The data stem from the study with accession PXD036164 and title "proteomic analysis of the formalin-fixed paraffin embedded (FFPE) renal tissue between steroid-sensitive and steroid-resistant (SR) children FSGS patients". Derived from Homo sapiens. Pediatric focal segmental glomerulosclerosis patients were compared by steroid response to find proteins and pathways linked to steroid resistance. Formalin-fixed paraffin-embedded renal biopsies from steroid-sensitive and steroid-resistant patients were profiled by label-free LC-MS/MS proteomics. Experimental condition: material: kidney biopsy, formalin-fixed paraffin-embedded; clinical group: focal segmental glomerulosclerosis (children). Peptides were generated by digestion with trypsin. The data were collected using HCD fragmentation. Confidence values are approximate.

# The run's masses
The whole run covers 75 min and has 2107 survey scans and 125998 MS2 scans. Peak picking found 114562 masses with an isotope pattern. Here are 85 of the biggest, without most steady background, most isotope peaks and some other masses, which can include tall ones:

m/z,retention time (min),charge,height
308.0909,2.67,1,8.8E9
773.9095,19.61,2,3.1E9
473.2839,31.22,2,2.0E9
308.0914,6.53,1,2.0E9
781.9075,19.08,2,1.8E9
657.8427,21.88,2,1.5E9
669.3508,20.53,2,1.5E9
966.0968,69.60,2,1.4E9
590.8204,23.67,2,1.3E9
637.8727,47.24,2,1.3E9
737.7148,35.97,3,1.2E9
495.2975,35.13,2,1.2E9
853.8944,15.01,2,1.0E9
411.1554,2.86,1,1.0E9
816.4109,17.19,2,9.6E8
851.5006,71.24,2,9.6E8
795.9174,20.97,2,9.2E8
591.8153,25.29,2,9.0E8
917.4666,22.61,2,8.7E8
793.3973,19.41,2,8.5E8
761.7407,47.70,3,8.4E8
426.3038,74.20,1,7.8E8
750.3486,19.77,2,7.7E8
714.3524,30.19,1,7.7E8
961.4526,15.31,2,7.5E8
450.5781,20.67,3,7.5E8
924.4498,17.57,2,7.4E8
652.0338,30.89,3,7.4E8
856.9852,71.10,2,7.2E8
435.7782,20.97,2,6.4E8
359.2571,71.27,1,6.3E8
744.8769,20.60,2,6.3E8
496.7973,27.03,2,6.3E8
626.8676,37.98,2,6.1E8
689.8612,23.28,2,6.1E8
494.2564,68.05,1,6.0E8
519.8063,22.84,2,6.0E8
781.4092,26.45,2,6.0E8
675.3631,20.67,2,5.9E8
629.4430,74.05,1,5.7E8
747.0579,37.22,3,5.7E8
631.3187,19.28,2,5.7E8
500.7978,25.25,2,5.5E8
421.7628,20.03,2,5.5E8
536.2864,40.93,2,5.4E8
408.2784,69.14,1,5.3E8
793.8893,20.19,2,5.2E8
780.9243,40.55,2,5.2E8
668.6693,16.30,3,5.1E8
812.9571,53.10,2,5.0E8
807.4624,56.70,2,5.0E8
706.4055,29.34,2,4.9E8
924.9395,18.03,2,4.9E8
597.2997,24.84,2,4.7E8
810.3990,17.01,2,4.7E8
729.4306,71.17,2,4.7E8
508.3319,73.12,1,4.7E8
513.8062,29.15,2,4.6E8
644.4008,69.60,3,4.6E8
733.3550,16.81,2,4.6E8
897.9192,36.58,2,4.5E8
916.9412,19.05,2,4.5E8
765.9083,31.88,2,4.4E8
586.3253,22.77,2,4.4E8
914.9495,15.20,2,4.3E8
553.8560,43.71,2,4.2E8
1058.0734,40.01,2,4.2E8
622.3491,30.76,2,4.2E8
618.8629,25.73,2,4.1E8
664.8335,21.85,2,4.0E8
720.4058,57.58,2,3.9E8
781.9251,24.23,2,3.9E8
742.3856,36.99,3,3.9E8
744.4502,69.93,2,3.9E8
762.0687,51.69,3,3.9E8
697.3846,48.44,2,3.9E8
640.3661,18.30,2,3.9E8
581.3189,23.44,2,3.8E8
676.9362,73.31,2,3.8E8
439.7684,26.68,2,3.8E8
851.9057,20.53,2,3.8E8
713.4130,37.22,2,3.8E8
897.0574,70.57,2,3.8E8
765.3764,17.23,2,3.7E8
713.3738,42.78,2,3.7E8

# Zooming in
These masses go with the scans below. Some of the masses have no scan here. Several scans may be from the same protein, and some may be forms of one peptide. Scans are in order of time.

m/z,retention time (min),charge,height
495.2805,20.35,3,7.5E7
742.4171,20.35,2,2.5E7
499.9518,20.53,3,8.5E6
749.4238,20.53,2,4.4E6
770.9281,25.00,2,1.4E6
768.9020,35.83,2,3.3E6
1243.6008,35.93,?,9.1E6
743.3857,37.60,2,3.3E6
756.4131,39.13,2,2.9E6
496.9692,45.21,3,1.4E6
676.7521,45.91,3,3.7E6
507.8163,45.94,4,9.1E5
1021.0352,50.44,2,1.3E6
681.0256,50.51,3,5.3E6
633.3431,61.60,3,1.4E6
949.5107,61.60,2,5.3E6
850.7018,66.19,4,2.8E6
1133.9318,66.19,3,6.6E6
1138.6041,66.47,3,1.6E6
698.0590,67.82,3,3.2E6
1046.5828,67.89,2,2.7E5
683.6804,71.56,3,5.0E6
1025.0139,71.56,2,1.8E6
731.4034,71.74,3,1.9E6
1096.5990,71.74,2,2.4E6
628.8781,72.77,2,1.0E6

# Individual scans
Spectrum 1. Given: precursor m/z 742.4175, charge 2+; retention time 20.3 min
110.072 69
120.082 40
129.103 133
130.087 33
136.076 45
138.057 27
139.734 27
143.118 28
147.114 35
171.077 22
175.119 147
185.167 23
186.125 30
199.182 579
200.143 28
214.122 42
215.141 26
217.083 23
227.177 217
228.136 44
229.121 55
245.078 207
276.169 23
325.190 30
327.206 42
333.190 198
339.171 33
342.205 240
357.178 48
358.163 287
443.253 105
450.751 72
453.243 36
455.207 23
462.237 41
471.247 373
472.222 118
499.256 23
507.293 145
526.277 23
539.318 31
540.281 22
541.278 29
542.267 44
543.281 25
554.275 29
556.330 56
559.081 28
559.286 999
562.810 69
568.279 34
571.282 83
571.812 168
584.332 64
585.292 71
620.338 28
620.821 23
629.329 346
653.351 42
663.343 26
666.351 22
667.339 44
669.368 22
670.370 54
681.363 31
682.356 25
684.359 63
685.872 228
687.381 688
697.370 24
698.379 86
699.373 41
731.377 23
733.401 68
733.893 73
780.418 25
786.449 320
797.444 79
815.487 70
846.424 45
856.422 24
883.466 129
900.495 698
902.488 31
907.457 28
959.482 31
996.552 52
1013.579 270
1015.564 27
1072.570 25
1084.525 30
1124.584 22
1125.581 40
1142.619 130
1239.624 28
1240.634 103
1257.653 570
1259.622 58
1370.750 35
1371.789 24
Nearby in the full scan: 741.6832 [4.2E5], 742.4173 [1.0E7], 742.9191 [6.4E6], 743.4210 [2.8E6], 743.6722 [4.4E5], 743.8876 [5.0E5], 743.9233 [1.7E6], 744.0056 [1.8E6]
Annotated peaks: y1 +R 175.119, y2 +T 276.169, y3 +G 333.190, y4 +E 462.237, y5 +P 559.286, y6 +K 687.381, y7 +V 786.449, y8 +N 900.495, y8²⁺ 450.751, y9 +L 1013.579, y9²⁺ 507.293, y10 +E 1142.619, y10²⁺ 571.812, y11 +D 1257.653, y11²⁺ 629.329, y12²⁺ +I 685.872, b2 +II 227.177, b3 +D 342.205, b4 +E 471.247, b5 +L 584.332, b6 +N 698.379, b7 +V 797.444, y5-H2O 541.278, y6-H2O 669.368, y8-NH3 883.466, y9-NH3 996.552, y10-H2O²⁺ 562.810, y11-NH3 1240.634, y11-NH3²⁺ 620.821, b7-NH3 780.418, a2 199.182, a4 443.253, precursor-H2O²⁺ 733.401, precursor-NH3²⁺ 733.893, NV-CO internal 186.125, NV internal 214.122, DE-CO internal 217.083, LN internal 228.136, ID internal 229.121, DE internal 245.078, LNV internal 327.206, ELN-H2O internal 339.171, ELN internal 357.178, IDE internal 358.163
Sequence: IIDELNVKPEGTR
Chance of being right: 0.99
Protein: Collagen alpha-3(VI) chain (COL6A3, P12111)

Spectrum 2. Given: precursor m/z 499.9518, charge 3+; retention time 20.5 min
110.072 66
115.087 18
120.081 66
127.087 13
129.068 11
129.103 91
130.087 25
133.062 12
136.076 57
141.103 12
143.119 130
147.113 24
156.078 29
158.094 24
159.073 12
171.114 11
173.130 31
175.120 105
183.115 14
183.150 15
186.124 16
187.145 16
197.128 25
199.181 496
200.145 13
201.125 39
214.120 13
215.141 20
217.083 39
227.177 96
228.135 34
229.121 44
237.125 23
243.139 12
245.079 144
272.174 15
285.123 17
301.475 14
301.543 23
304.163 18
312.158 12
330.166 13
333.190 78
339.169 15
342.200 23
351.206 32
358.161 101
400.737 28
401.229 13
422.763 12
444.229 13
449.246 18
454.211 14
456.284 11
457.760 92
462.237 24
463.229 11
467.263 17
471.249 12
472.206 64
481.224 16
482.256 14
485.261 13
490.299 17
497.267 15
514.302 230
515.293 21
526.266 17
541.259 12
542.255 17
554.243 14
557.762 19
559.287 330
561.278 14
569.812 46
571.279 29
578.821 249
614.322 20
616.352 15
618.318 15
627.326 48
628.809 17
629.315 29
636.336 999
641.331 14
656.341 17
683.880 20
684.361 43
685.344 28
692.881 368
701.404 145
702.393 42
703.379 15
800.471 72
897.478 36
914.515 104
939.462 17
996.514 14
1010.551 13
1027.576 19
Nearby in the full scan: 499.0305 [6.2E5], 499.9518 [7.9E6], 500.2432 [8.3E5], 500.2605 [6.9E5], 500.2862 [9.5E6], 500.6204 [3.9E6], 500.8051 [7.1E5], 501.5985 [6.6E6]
Against scan 1, this peptide measures about 14.01 Da heavier. Recurring here: that scan's b2, b3, b4, y1, y3, y4 and y5. Moved by the same mass, divided by the ion's charge: scan 1's y6 to 701.404, y7 to 800.471, y8 to 914.515, y8²⁺ to 457.760, y9²⁺ to 514.302.
Annotated peaks: y1 +R 175.120, y3 +GT 333.190, y4 +E 462.237, y5 +P 559.287, y6 +K[Methyl] 701.404, y6²⁺ 351.206, y7 +V 800.471, y7²⁺ 400.737, y8 +N 914.515, y8²⁺ 457.760, y9²⁺ +L 514.302, y10²⁺ +E 578.821, y11²⁺ +D 636.336, y12²⁺ +I 692.881, b2 +II 227.177, b3 +D 342.200, b4 +E 471.249, y1-NH3 158.094, y4-H2O 444.229, y5-NH3 542.255, y8-NH3 897.478, y8-NH3²⁺ 449.246, y10-H2O²⁺ 569.812, y11-H2O²⁺ 627.326, y12-H2O²⁺ 683.880, a2 199.181, NV-CO internal 186.124, ID-CO internal 201.125, NV internal 214.120, DE-CO internal 217.083, LN internal 228.135, ID internal 229.121, DE internal 245.079, IDE internal 358.161, DELN internal 472.206
Sequence: IIDELNVK[Methyl]PEGTR
Chance of being right: 0.90
Protein: Collagen alpha-3(VI) chain (COL6A3, P12111)

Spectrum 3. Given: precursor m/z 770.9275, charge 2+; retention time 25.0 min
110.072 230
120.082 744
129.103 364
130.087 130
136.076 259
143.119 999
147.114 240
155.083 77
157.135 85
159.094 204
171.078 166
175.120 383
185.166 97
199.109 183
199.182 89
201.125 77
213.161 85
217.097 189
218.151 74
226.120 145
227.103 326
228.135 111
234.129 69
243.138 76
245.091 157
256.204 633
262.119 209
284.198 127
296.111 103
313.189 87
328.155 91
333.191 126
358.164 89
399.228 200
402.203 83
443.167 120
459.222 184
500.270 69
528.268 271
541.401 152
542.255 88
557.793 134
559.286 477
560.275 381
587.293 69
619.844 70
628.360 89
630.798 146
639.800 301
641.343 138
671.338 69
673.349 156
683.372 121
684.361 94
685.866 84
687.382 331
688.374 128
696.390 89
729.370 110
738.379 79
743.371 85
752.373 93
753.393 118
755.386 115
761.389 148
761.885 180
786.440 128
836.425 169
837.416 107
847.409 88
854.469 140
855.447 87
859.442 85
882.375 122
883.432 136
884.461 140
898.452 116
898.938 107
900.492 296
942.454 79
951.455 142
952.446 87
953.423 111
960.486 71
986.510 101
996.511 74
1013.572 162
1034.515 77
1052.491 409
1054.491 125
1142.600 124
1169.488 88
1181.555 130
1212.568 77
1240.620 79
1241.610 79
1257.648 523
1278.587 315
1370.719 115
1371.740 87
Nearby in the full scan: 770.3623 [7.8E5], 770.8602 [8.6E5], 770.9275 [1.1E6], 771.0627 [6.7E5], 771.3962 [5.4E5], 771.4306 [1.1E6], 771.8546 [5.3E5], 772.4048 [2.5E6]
Compared with scan 1, this peptide measures about 57.02 Da heavier. The peaks in common include that scan's y5, y6, y7, y8, y9, y10, y11 and y12²⁺. Shifted by that mass: that scan's b2 to 284.198, b3 to 399.228, b4 to 528.268, b5 to 641.343, b6 to 755.386.
Annotated peaks: y1 +R 175.120, y3 +GT 333.191, y5 +PE 559.286, y6 +K 687.382, y7 +V 786.440, y8 +N 900.492, y9 +L 1013.572, y10 +E 1142.600, y11 +D 1257.648, y12 +I 1370.719, y12²⁺ 685.866, b2 +[Carbamidomethyl]-II 284.198, b3 +D 399.228, b4 +E 528.268, b5 +L 641.343, b6 +N 755.386, b7 +V 854.469, y5-NH3 542.255, y11-NH3 1240.620, b6-NH3 738.379, a1 143.119, a2 256.204, a4 500.270, IDE internal 358.164
Sequence: [Carbamidomethyl]-IIDELNVKPEGTR
Chance of being right: 0.80
Protein: Collagen alpha-3(VI) chain (COL6A3, P12111), if the peptide is right

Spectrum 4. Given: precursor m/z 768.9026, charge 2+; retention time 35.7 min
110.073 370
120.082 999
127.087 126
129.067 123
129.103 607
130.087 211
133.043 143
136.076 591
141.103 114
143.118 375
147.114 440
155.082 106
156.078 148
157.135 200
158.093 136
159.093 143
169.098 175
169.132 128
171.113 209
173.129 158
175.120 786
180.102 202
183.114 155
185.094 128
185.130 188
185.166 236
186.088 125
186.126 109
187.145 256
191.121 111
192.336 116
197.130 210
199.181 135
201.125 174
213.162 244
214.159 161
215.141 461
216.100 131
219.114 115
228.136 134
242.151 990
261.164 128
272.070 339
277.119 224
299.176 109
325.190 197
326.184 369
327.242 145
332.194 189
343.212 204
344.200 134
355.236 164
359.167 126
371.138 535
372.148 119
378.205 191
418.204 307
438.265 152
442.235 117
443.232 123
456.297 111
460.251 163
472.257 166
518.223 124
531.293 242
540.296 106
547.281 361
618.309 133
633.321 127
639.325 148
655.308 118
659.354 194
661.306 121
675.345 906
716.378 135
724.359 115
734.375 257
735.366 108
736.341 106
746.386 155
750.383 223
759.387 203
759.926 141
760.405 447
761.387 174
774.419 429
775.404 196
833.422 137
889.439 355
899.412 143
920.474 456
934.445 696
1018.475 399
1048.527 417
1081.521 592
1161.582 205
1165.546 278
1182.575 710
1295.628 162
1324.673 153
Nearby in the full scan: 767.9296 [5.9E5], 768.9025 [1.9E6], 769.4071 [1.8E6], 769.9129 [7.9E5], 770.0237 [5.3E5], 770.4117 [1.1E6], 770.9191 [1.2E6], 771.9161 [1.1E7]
Annotated peaks: y1 +K 147.114, y3 +AN 332.194, y4 +Q 460.251, y5 +S 547.281, y7 +GA 675.345, y8 +V 774.419, y9 +C[Carbamidomethyl] 934.445, y10 +F 1081.521, y11 +T 1182.575, y12 +L 1295.628, b2 +AG 129.067, b3 +I 242.151, b4 +L 355.236, y1-H2O 129.103, y1-NH3 130.087, y4-NH3 443.232, y11-NH3 1165.546, y12-H2O²⁺ 639.325, b5-H2O 438.265, a3 214.159, a4 327.242, GAS internal 216.100, VGA internal 228.136, imm(F) 120.082, imm(C(cam)) 133.043
Sequence: AGILTFC[Carbamidomethyl]VGASQANK
Chance of being right: 0.99
Protein: Collagen alpha-3(VI) chain (COL6A3, P12111)

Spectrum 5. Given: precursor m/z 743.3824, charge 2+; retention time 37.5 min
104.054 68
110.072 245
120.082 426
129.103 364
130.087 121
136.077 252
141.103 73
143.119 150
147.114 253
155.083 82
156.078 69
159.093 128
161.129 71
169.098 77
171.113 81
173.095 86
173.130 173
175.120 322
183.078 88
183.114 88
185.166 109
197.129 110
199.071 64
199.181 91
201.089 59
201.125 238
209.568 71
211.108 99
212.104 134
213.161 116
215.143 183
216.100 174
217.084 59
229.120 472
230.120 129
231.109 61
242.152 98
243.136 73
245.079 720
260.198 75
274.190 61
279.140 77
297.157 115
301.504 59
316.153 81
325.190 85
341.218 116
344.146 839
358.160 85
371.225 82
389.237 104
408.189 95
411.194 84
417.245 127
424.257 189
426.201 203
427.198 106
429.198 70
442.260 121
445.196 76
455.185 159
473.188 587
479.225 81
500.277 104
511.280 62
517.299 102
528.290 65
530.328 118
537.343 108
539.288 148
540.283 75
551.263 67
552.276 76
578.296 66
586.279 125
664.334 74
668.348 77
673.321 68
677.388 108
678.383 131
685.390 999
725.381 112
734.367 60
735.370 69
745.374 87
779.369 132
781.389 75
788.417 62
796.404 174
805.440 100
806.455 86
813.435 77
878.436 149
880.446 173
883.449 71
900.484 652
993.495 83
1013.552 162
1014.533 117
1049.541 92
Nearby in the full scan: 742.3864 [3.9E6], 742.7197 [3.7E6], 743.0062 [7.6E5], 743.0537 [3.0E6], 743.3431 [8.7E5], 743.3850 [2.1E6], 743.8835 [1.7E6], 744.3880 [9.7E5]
Annotated peaks: y1 +K 147.114, y2 +L 260.198, y3 +E 389.237, y4 +Q 517.299, y6 +PA 685.390, y7 +Q 813.435, y8 +S 900.484, y9 +I 1013.552, b2 +[Formyl]-SL 229.120, b3 +D 344.146, b4 +E 473.188, b5 +I 586.279, y1-H2O 129.103, y1-NH3 130.087, y3-H2O 371.225, y4-NH3 500.277, y8-NH3 883.449, b2-H2O 211.108, b4-H2O 455.185, a2 201.125, a3 316.153, a4 445.196, precursor-H2O²⁺ 734.367, QPA internal 297.157, LDE internal 358.160, PAQE internal 426.201, PAQEL internal 539.288
Sequence: [Formyl]-SLDEISQPAQELK
Chance of being right: 0.85
Protein: Collagen alpha-3(VI) chain (COL6A3, P12111)

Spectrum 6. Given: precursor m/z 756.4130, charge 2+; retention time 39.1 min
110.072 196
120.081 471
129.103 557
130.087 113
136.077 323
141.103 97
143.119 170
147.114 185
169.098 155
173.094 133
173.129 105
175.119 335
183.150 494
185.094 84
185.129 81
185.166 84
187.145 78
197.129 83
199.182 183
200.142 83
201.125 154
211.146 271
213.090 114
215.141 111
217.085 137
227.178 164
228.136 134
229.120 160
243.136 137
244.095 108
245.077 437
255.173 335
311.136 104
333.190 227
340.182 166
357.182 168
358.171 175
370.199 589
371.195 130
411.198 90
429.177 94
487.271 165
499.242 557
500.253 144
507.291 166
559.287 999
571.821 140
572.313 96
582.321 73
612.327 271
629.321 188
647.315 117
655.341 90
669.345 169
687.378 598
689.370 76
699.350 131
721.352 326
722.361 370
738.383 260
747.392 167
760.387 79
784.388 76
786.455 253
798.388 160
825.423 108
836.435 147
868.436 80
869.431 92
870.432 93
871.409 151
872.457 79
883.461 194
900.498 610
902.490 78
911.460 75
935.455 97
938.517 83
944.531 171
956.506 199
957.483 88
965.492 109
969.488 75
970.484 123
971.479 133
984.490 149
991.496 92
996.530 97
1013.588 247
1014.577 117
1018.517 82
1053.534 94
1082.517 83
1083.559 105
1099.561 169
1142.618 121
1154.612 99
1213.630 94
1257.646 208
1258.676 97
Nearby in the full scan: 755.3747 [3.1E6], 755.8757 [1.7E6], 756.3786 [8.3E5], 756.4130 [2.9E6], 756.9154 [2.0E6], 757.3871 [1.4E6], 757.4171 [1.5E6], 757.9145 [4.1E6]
Relative to scan 1, this peptide measures about 27.99 Da heavier. The peaks in common include scan 1's y7, y8, y9, y9²⁺, y10, y10²⁺, y11 and y11²⁺. Moved by the same mass: that scan's b2 to 255.173, b3 to 370.199, b4 to 499.242, b5 to 612.327, b7 to 825.423.
Annotated peaks: y1 +R 175.119, y3 +GT 333.190, y5 +PE 559.287, y6 +K 687.378, y7 +V 786.455, y8 +N 900.498, y9 +L 1013.588, y9²⁺ 507.291, y10 +E 1142.618, y10²⁺ 571.821, y11 +D 1257.646, y11²⁺ 629.321, b2 +[Formyl]-II 255.173, b3 +D 370.199, b4 +E 499.242, b5 +L 612.327, b7 +NV 825.423, b12²⁺ 669.345, y8-NH3 883.461, y9-NH3 996.530, a2 227.178, precursor-H2O²⁺ 747.392
Sequence: [Formyl]-IIDELNVKPEGTR
Chance of being right: 0.90
Protein: Collagen alpha-3(VI) chain (COL6A3, P12111)

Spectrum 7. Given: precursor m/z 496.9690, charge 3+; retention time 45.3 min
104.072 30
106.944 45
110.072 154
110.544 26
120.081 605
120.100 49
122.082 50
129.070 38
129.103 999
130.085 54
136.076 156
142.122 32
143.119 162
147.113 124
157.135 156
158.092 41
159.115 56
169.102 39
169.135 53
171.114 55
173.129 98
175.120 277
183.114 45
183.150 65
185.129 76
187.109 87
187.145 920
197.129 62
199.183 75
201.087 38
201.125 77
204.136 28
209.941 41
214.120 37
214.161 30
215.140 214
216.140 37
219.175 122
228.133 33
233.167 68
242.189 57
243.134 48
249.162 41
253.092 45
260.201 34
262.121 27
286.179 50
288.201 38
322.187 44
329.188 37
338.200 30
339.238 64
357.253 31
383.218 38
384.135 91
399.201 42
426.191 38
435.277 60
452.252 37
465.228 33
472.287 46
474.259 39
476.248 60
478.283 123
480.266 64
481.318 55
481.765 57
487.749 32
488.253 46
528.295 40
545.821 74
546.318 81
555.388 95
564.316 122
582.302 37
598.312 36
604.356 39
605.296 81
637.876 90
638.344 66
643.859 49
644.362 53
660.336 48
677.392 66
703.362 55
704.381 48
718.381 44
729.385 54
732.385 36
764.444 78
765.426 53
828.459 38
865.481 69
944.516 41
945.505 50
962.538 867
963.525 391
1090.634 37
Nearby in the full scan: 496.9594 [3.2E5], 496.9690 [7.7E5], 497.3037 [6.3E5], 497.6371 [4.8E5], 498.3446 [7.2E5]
Annotated peaks: y1 +R 175.120, y2 +F 322.187, y3 +L 435.277, y4 +E 564.316, y5 +L 677.392, y6 +S 764.444, y7 +T 865.481, y8 +P 962.538, y8²⁺ 481.765, y9 +K 1090.634, y9²⁺ 545.821, y11²⁺ +AL 637.876, b2 +TL 215.140, b3 +A 286.179, y1-NH3 158.092, y8-H2O 944.516, y8-NH3 945.505, b2-H2O 197.129, a2 187.145, imm(F) 120.081, y9²⁺ iso1 546.318
Sequence: TLALKPTSLELFR
Chance of being right: 0.99
Protein: Engulfment and cell motility protein 3 (ELMO3, Q96BJ8)

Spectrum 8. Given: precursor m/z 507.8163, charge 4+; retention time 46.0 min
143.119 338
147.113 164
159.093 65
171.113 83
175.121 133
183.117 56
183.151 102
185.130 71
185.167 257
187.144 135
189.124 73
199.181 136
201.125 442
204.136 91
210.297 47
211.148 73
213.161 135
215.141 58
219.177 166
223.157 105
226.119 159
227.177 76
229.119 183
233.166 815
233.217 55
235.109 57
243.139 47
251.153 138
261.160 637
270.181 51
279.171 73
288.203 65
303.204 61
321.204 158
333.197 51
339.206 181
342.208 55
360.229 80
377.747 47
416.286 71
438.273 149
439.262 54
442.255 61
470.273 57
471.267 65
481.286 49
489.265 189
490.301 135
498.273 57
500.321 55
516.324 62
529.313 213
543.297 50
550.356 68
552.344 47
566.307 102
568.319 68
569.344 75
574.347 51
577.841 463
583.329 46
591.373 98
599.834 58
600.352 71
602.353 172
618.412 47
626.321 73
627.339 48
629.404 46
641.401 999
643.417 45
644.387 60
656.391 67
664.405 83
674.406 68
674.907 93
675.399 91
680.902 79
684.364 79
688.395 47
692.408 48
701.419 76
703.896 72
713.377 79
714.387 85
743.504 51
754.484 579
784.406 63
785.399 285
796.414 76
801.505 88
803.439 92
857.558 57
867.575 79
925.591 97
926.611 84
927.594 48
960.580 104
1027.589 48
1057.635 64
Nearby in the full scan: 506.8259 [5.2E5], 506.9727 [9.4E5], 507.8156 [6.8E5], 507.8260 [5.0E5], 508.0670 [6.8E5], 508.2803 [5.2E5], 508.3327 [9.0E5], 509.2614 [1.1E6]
Annotated peaks: y1 +K 147.113, y2 +N 261.160, y3 +V 360.229, y4 +E 489.265, y5 +I 602.353, y6 +V 701.419, b2 +HI 251.153, b9²⁺ 500.321, b12²⁺ +VTQ 664.405, y6-H2O²⁺ 342.208, b11-H2O²⁺ 591.373, a2 223.157
Sequence: HIVLKPPTIVTQVIEVNK
Chance of being right: 0.90
Protein: Collagen alpha-3(VI) chain (COL6A3, P12111)

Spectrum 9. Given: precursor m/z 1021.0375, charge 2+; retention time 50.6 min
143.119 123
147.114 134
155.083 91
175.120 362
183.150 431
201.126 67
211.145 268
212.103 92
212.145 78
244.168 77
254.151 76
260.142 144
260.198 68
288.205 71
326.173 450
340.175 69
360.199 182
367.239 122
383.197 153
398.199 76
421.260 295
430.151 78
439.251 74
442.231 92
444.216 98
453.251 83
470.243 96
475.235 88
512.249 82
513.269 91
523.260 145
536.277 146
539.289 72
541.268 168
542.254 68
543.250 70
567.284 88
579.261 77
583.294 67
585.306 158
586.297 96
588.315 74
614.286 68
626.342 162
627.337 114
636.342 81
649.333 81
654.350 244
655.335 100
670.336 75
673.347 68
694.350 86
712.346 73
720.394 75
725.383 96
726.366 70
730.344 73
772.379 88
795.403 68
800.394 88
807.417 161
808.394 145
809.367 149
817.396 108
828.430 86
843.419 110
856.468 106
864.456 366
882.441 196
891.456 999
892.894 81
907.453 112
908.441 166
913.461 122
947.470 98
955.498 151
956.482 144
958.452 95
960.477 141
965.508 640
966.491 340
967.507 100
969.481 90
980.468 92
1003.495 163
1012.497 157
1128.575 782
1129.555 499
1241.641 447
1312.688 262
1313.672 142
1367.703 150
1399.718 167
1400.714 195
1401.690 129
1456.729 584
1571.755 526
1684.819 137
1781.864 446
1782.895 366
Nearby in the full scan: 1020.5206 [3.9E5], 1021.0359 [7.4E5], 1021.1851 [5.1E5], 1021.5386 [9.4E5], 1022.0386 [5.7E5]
Annotated peaks: y1 +R 175.120, y3 +FV 421.260, y4 +D 536.277, y6 +AL 720.394, y8 +GS 864.456, y9 +T 965.508, y10 +Y 1128.575, y11 +L 1241.641, y12 +A 1312.688, y13 +S 1399.718, y14 +G 1456.729, y15 +D 1571.755, y17²⁺ +PL 891.456, y18²⁺ +K 955.498, b2 +MK 260.142, b5 +PLD 585.306, b8 +GSA 800.394, y17-H2O²⁺ 882.441, b3-NH3 340.175, b4-NH3 453.251, b7-NH3 712.346, precursor-NH3²⁺ 1012.497, PLD internal 326.173, y13 iso1 1400.714
Sequence: MKPLDGSALYTGSALDFVR
Chance of being right: 0.99
Protein: Collagen alpha-3(VI) chain (COL6A3, P12111)

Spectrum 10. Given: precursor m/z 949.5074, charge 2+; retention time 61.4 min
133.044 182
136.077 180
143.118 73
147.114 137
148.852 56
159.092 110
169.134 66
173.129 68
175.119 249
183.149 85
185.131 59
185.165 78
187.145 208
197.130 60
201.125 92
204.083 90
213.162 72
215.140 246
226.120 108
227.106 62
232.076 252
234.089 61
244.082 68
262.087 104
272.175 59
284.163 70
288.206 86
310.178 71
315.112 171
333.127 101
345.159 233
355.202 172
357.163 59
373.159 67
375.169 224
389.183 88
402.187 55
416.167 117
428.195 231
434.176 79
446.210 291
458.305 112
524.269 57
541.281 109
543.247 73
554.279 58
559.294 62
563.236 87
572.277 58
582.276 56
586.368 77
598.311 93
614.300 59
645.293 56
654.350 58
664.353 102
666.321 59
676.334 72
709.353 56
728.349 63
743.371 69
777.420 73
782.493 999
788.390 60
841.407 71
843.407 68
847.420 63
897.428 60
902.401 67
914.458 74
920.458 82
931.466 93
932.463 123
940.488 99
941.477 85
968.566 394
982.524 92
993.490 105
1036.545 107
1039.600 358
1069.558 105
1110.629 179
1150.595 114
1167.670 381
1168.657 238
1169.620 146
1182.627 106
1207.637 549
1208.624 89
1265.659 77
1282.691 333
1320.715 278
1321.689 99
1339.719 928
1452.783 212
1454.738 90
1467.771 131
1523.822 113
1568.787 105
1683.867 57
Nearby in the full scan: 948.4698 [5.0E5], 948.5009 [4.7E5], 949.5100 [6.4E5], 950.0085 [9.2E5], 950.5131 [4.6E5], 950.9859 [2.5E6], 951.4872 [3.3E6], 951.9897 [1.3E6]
Annotated peaks: y1 +R 175.119, y2 +I 288.206, y4 +GL 458.305, y5 +Q 586.368, y7 +PV 782.493, y8 +W 968.566, y9 +A 1039.600, y10 +A 1110.629, y11 +G 1167.670, y12 +D 1282.691, y13 +G 1339.719, y14 +L 1452.783, y15 +A 1523.822, y16 +C[Carbamidomethyl] 1683.867, b2 +TI 215.140, b3 +C[Carbamidomethyl] 375.169, b4 +A 446.210, b5 +L 559.294, y12-NH3 1265.659, y13-H2O 1321.689, b2-H2O 197.130, b3-H2O 357.163, b4-H2O 428.195, b5-H2O 541.281, b6-H2O 598.311, a2 187.145, precursor-H2O²⁺ 940.488, C[Carbamidomethyl]A internal 232.076, IC[Carbamidomethyl]A internal 345.159, imm(C(cam)) 133.044, imm(W) 159.092
Sequence: TIC[Carbamidomethyl]ALGDGAAWPVQGLIR
Chance of being right: 0.99
Protein: NADH dehydrogenase [ubiquinone] flavoprotein 1, mitochondrial (NDUFV1, P49821)

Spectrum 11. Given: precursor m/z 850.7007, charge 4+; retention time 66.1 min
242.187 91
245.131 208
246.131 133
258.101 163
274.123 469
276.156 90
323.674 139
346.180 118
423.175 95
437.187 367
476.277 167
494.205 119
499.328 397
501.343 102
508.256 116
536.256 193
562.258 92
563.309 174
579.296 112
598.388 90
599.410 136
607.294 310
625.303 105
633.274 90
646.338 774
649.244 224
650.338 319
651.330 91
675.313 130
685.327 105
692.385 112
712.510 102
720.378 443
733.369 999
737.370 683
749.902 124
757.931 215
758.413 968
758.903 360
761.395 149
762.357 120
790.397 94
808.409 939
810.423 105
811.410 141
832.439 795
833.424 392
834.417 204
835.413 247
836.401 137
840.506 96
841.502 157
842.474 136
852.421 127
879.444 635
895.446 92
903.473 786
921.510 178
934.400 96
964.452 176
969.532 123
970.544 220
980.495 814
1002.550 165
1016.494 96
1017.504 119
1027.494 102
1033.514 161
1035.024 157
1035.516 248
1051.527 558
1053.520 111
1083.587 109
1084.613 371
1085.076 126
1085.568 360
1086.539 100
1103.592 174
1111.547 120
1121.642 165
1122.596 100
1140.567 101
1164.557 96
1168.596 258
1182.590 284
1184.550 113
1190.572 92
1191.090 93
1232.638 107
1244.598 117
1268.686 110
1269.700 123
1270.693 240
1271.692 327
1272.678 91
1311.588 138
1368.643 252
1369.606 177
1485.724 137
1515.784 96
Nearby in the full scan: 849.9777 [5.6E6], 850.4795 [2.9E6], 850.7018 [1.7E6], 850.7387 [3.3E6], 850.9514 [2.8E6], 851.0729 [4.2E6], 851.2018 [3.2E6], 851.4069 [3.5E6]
Annotated peaks: y5 646.338, y5²⁺ 323.674, y6 +S 733.369, y7 +V 832.439, y8 +A 903.473, y9 +V 1002.550, y10 +T 1103.592, y11 +E 1232.638, y14²⁺ +ANV 758.903, y30⁴⁺ 790.397, b2 +LK 242.187, b11 1121.642, b16-H2O²⁺ 833.424, b22-NH3²⁺ 1140.567, PPFPAD internal 625.303
Sequence: LKPPFPADVGVFGC[Carbamidomethyl]PTTVANVETVAVSPTIC[Carbamidomethyl]R
Chance of being right: 0.90
Protein: NADH dehydrogenase [ubiquinone] flavoprotein 1, mitochondrial (NDUFV1, P49821)
Another precursor seems to contribute: LC[Carbamidomethyl]YVALDFEQEMATAASSSSLEK (3+, m/z 850.74): b2 274.123, y2 276.156, b3 437.187, y4 476.277, b4 536.256, y5 563.309, b5 607.294, y6 650.338, b6 720.378, y7 737.370, y8 808.409, y9 879.444, y10 980.495, y11 1051.527

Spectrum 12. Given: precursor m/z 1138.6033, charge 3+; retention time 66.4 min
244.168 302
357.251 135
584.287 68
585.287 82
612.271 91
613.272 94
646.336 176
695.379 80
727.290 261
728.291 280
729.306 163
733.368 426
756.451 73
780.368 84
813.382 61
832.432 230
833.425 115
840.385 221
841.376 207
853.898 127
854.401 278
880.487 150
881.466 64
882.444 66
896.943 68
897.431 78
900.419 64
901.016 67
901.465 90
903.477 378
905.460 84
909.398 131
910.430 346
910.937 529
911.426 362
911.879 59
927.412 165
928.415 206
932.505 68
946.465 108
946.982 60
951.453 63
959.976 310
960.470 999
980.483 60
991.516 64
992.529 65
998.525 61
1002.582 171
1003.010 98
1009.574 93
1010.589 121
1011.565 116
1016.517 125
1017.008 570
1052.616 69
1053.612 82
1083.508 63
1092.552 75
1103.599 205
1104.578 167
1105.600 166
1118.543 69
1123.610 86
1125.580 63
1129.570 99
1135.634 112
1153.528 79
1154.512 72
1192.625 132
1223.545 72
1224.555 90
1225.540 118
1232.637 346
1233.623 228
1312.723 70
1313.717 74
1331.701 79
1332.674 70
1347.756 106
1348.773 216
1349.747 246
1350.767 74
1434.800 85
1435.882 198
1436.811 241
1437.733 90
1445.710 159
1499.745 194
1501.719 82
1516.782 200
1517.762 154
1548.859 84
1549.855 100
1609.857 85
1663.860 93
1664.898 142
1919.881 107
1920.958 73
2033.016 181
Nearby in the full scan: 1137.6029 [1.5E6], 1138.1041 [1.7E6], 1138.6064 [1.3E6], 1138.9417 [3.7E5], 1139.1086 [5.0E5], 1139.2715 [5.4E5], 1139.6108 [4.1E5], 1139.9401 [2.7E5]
Annotated peaks: y5 646.336, y6 +S 733.368, y7 +V 832.432, y8 +A 903.477, y10 +TV 1103.599, y11 +E 1232.637, y12 +V 1331.701, y14 +AN 1516.782, b8 880.487, b11 +VGV 1135.634, b14 +FGC[Carbamidomethyl] 1499.745, b26-NH3²⁺ 1332.674
Sequence: LK[Methyl]PPFPADVGVFGC[Carbamidomethyl]PTTVANVETVAVSPTIC[Carbamidomethyl]R
Chance of being right: 0.30
Other contenders: LKPPFPAD[Methyl]VGVFGC[Carbamidomethyl]PTTVANVETVAVSPTIC[Carbamidomethyl]R (confidence 0.05)
Localization is not certain.
Protein: NADH dehydrogenase [ubiquinone] flavoprotein 1, mitochondrial (NDUFV1, P49821), if the peptide is right

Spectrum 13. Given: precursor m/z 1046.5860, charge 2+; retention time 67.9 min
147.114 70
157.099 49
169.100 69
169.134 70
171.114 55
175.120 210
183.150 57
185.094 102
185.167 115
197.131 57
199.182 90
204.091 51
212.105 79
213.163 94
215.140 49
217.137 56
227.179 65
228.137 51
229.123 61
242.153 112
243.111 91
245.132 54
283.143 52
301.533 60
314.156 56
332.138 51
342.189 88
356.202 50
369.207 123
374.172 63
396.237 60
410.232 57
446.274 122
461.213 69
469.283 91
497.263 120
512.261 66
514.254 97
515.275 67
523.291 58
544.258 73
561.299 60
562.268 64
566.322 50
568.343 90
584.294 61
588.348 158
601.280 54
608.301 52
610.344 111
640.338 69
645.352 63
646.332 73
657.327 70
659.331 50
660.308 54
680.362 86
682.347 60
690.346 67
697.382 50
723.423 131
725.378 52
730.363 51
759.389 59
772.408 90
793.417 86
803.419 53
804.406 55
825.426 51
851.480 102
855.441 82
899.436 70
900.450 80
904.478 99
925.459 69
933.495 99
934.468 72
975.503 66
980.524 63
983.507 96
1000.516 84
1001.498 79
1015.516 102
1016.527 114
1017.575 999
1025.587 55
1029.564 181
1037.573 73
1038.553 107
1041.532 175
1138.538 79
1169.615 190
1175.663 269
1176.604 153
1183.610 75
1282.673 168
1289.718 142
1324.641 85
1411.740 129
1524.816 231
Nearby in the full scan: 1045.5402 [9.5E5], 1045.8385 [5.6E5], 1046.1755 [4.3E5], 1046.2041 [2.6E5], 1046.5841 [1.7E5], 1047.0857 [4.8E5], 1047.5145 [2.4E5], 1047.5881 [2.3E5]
Annotated peaks: y1 +R 175.120, y4 +LSA 446.274, y5 +D 561.299, y6 +E 690.346, y7 +L 803.419, y8 +T 904.478, y9 +H 1041.532, y11 +LQ 1282.673, y12 +E 1411.740, y13 +L 1524.816, y16²⁺ +NQV 933.495, b2 +LI 227.179, b4 +NQ 469.283, b5 +V 568.343, b11 1289.718, b11²⁺ 645.352, y9-H2O²⁺ 512.261, a2 199.182, precursor-H2O²⁺ 1037.573
Sequence: LINQVLELQHTLEDLSAR
Chance of being right: 0.99
Protein: Short coiled-coil protein (SCOC, Q9UIL1)

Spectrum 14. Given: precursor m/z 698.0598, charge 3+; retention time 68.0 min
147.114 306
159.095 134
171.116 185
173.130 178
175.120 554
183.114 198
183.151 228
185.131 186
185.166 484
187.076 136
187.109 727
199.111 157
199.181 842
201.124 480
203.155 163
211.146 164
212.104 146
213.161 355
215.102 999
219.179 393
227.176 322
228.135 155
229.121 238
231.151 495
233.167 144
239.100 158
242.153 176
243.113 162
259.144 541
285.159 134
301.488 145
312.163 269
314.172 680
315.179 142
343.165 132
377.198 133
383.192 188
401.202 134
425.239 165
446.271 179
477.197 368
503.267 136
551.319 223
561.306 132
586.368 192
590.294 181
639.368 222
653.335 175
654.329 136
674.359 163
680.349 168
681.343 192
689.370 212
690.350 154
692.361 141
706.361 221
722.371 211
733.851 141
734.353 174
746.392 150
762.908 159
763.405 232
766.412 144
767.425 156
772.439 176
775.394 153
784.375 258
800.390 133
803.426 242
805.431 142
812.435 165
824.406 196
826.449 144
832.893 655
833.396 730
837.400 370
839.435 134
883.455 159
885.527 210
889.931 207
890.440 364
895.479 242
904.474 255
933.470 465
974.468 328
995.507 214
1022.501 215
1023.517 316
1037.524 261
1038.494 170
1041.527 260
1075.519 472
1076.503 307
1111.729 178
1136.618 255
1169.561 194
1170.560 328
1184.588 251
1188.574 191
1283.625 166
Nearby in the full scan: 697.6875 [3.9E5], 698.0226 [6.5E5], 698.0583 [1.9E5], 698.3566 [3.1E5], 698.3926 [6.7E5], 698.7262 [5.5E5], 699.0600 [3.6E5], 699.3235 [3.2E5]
The same neutral mass as scan 13, in a different charge state and at about the same time. The peaks in common include that scan's b2, y1, y4, y5, y6, y7, y8 and y9.
Annotated peaks: y1 +R 175.120, y4 +LSA 446.271, y5 +D 561.306, y6 +E 690.350, y7 +L 803.426, y8 +T 904.474, y9 +H 1041.527, y12²⁺ +ELQ 706.361, y13²⁺ +L 762.908, y14²⁺ +V 812.435, b2 +LI 227.176, y3-H2O 315.179, y9-H2O 1023.517, b5-NH3 551.319, a2 199.181, y13²⁺ iso1 763.405
Sequence: LINQVLELQHTLEDLSAR
Chance of being right: 0.99
Protein: Short coiled-coil protein (SCOC, Q9UIL1)

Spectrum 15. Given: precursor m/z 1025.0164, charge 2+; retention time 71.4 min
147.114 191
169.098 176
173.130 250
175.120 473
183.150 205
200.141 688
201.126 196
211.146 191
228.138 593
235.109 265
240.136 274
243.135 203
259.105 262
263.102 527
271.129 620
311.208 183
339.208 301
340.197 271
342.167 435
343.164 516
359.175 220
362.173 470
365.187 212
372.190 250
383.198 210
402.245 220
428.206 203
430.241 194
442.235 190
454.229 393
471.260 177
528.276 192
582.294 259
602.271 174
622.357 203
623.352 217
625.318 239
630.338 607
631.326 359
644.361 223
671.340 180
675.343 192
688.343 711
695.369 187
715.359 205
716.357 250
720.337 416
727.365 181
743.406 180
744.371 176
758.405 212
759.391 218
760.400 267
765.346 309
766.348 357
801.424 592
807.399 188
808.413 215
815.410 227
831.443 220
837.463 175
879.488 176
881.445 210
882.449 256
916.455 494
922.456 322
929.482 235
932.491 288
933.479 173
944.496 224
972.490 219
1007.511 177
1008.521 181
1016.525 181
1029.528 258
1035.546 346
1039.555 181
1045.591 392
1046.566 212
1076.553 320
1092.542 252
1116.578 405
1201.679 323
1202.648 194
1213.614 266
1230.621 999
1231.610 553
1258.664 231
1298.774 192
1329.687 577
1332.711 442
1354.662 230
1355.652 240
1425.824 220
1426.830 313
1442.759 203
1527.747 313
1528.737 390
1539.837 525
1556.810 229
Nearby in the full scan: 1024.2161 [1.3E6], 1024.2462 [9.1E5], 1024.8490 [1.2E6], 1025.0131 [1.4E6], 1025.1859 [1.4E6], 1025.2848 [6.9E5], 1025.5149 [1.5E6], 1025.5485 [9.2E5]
Annotated peaks: y1 +R 175.120, y3 +NI 402.245, y5 +ND 631.326, y6 +G 688.343, y7 +I 801.424, y8 +D 916.455, y9 +L 1029.528, y10 +S 1116.578, y11 +N 1230.621, y12 +V 1329.687, y13 +L 1442.759, y14 +N 1556.810, b2 +DF 263.102, b3 +V 362.173, b6 +MNL 720.337, a2 235.109, DNI internal 343.164, MNL internal 359.175
Sequence: DFVMNLVNSLDIGNDNIR
Chance of being right: 0.99
Protein: Collagen alpha-3(VI) chain (COL6A3, P12111)

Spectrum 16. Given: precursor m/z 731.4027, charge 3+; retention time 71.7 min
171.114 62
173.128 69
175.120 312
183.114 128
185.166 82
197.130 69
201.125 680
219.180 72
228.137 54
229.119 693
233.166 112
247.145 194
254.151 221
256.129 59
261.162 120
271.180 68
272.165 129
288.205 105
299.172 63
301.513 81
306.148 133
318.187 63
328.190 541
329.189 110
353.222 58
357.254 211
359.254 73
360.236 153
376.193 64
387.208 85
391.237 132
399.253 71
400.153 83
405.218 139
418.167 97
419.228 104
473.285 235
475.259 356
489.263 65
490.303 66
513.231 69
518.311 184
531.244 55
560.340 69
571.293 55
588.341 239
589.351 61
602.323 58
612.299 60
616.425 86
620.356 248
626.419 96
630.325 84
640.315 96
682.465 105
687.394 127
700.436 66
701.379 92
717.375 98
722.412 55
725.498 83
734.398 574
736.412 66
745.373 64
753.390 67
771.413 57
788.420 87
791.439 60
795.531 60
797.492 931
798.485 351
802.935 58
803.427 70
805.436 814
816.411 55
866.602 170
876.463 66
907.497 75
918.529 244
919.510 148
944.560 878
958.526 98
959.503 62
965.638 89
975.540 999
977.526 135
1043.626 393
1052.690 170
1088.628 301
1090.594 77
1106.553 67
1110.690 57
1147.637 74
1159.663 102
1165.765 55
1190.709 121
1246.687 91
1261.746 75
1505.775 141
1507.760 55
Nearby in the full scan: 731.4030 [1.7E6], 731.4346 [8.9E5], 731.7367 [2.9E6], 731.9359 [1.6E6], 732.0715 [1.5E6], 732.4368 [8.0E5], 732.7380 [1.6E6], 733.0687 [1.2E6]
Annotated peaks: y1 +R 175.120, y2 +I 288.205, y4 +NA 473.285, y5 +F 620.356, y6 +N 734.398, y7 +A 805.436, y8 +L 918.529, y9 +G 975.540, y10 +L 1088.628, y11 +A 1159.663, y12 +S 1246.687, y15 +DGS 1505.775, y15²⁺ 753.390, y16²⁺ +V 802.935, b2 +DI 229.119, b3 +V 328.190, b4 +F 475.259, b5 +L 588.341, y2-NH3 271.180, y6-NH3 717.375, y7-NH3 788.420, y9-NH3 958.526, a2 201.125, LG internal 171.114, FL-CO internal 233.166, VF internal 247.145, FL internal 261.162, LAN internal 299.172
Sequence: DIVFLVDGSSALGLANFNAIR
Chance of being right: 0.99
Protein: Collagen alpha-3(VI) chain (COL6A3, P12111)

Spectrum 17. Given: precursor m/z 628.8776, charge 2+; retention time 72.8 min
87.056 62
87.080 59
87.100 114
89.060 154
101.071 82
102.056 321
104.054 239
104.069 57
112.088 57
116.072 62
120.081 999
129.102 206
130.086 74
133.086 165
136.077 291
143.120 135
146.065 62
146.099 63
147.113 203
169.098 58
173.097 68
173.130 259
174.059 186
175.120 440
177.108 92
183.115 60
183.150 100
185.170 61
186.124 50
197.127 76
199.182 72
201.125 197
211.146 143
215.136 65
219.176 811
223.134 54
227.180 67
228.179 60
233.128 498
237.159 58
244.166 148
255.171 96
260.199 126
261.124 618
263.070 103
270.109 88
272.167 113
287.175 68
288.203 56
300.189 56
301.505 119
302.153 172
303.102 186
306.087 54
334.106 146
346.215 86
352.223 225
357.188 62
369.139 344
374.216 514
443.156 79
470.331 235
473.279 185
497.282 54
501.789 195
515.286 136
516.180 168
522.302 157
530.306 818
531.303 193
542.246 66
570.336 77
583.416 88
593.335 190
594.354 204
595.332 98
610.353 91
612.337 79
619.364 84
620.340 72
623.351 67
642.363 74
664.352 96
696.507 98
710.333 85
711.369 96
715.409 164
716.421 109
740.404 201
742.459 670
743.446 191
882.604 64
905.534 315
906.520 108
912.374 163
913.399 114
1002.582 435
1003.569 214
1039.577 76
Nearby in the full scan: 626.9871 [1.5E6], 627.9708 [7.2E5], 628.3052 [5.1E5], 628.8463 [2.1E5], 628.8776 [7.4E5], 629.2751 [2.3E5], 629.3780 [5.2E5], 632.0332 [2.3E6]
Annotated peaks: y1 +R 175.120, y3 +AQ 374.216, y4 +V 473.279, y5 +G 530.306, y7 +IV 742.459, y8 +Y 905.534, y9 +P 1002.582, y9²⁺ 501.789, b2 +[Formyl]-LL 255.171, b3 +P 352.223, b4 +Y 515.286, y3-NH3 357.188, b2-H2O 237.159, b4-H2O 497.282, b5-H2O 610.353, a2 227.180, imm(Q) 101.071, imm(R-NH3) 112.088, imm(Y) 136.077
Sequence: [Formyl]-LLPYIVGVAQR
Chance of being right: 0.90
Protein: Collagen alpha-3(VI) chain (COL6A3, P12111)

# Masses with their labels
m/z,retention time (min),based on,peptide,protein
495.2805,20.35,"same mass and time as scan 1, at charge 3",IIDELNVKPEGTR,COL6A3
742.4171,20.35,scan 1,IIDELNVKPEGTR,COL6A3
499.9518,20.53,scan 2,IIDELNVK[Methyl]PEGTR,COL6A3
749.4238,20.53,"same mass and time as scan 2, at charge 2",IIDELNVK[Methyl]PEGTR,COL6A3
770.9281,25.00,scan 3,[Carbamidomethyl]-IIDELNVKPEGTR (uncertain),"COL6A3, if the peptide is right"
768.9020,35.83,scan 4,AGILTFC[Carbamidomethyl]VGASQANK,COL6A3
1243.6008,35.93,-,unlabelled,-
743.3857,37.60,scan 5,[Formyl]-SLDEISQPAQELK,COL6A3
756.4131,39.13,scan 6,[Formyl]-IIDELNVKPEGTR,COL6A3
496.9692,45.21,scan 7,TLALKPTSLELFR,ELMO3
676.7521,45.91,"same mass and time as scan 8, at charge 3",HIVLKPPTIVTQVIEVNK,COL6A3
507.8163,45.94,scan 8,HIVLKPPTIVTQVIEVNK,COL6A3
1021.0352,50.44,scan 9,MKPLDGSALYTGSALDFVR,COL6A3
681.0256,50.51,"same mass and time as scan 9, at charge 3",MKPLDGSALYTGSALDFVR,COL6A3
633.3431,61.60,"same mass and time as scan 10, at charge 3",TIC[Carbamidomethyl]ALGDGAAWPVQGLIR,NDUFV1
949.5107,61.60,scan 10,TIC[Carbamidomethyl]ALGDGAAWPVQGLIR,NDUFV1
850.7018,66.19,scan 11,LKPPFPADVGVFGC[Carbamidomethyl]PTTVANVETVAVSPTIC[Carbamidomethyl]R,NDUFV1
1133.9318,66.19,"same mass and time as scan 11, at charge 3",LKPPFPADVGVFGC[Carbamidomethyl]PTTVANVETVAVSPTIC[Carbamidomethyl]R,NDUFV1
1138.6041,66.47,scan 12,LK[Methyl]PPFPADVGVFGC[Carbamidomethyl]PTTVANVETVAVSPTIC[Carbamidomethyl]R (only a guess),"NDUFV1, if the peptide is right"
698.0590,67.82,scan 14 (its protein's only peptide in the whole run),LINQVLELQHTLEDLSAR,SCOC (rests on one peptide)
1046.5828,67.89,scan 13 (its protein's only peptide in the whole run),LINQVLELQHTLEDLSAR,SCOC (rests on one peptide)
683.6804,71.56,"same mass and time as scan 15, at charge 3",DFVMNLVNSLDIGNDNIR,COL6A3
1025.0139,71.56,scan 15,DFVMNLVNSLDIGNDNIR,COL6A3
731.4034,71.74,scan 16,DIVFLVDGSSALGLANFNAIR,COL6A3
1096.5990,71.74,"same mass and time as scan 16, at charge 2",DIVFLVDGSSALGLANFNAIR,COL6A3
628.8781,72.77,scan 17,[Formyl]-LLPYIVGVAQR,COL6A3

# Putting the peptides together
- Scans 1, 2, 4, 5, 6, 8, 9, 15, 16 and 17: 8 peptides of Collagen alpha-3(VI) chain (COL6A3, P12111). These scans cover residues 415-443, 445-465, 515-533, 561-573, 660-677, 769-783 and 862-874 of its 3177 residues. Scan 3 may belong here too.
- Scans 10 and 11: 2 peptides of NADH dehydrogenase [ubiquinone] flavoprotein 1, mitochondrial (NDUFV1, P49821). These scans cover residues 225-256 and 423-440 of its 464 residues. Scan 12 may belong here too.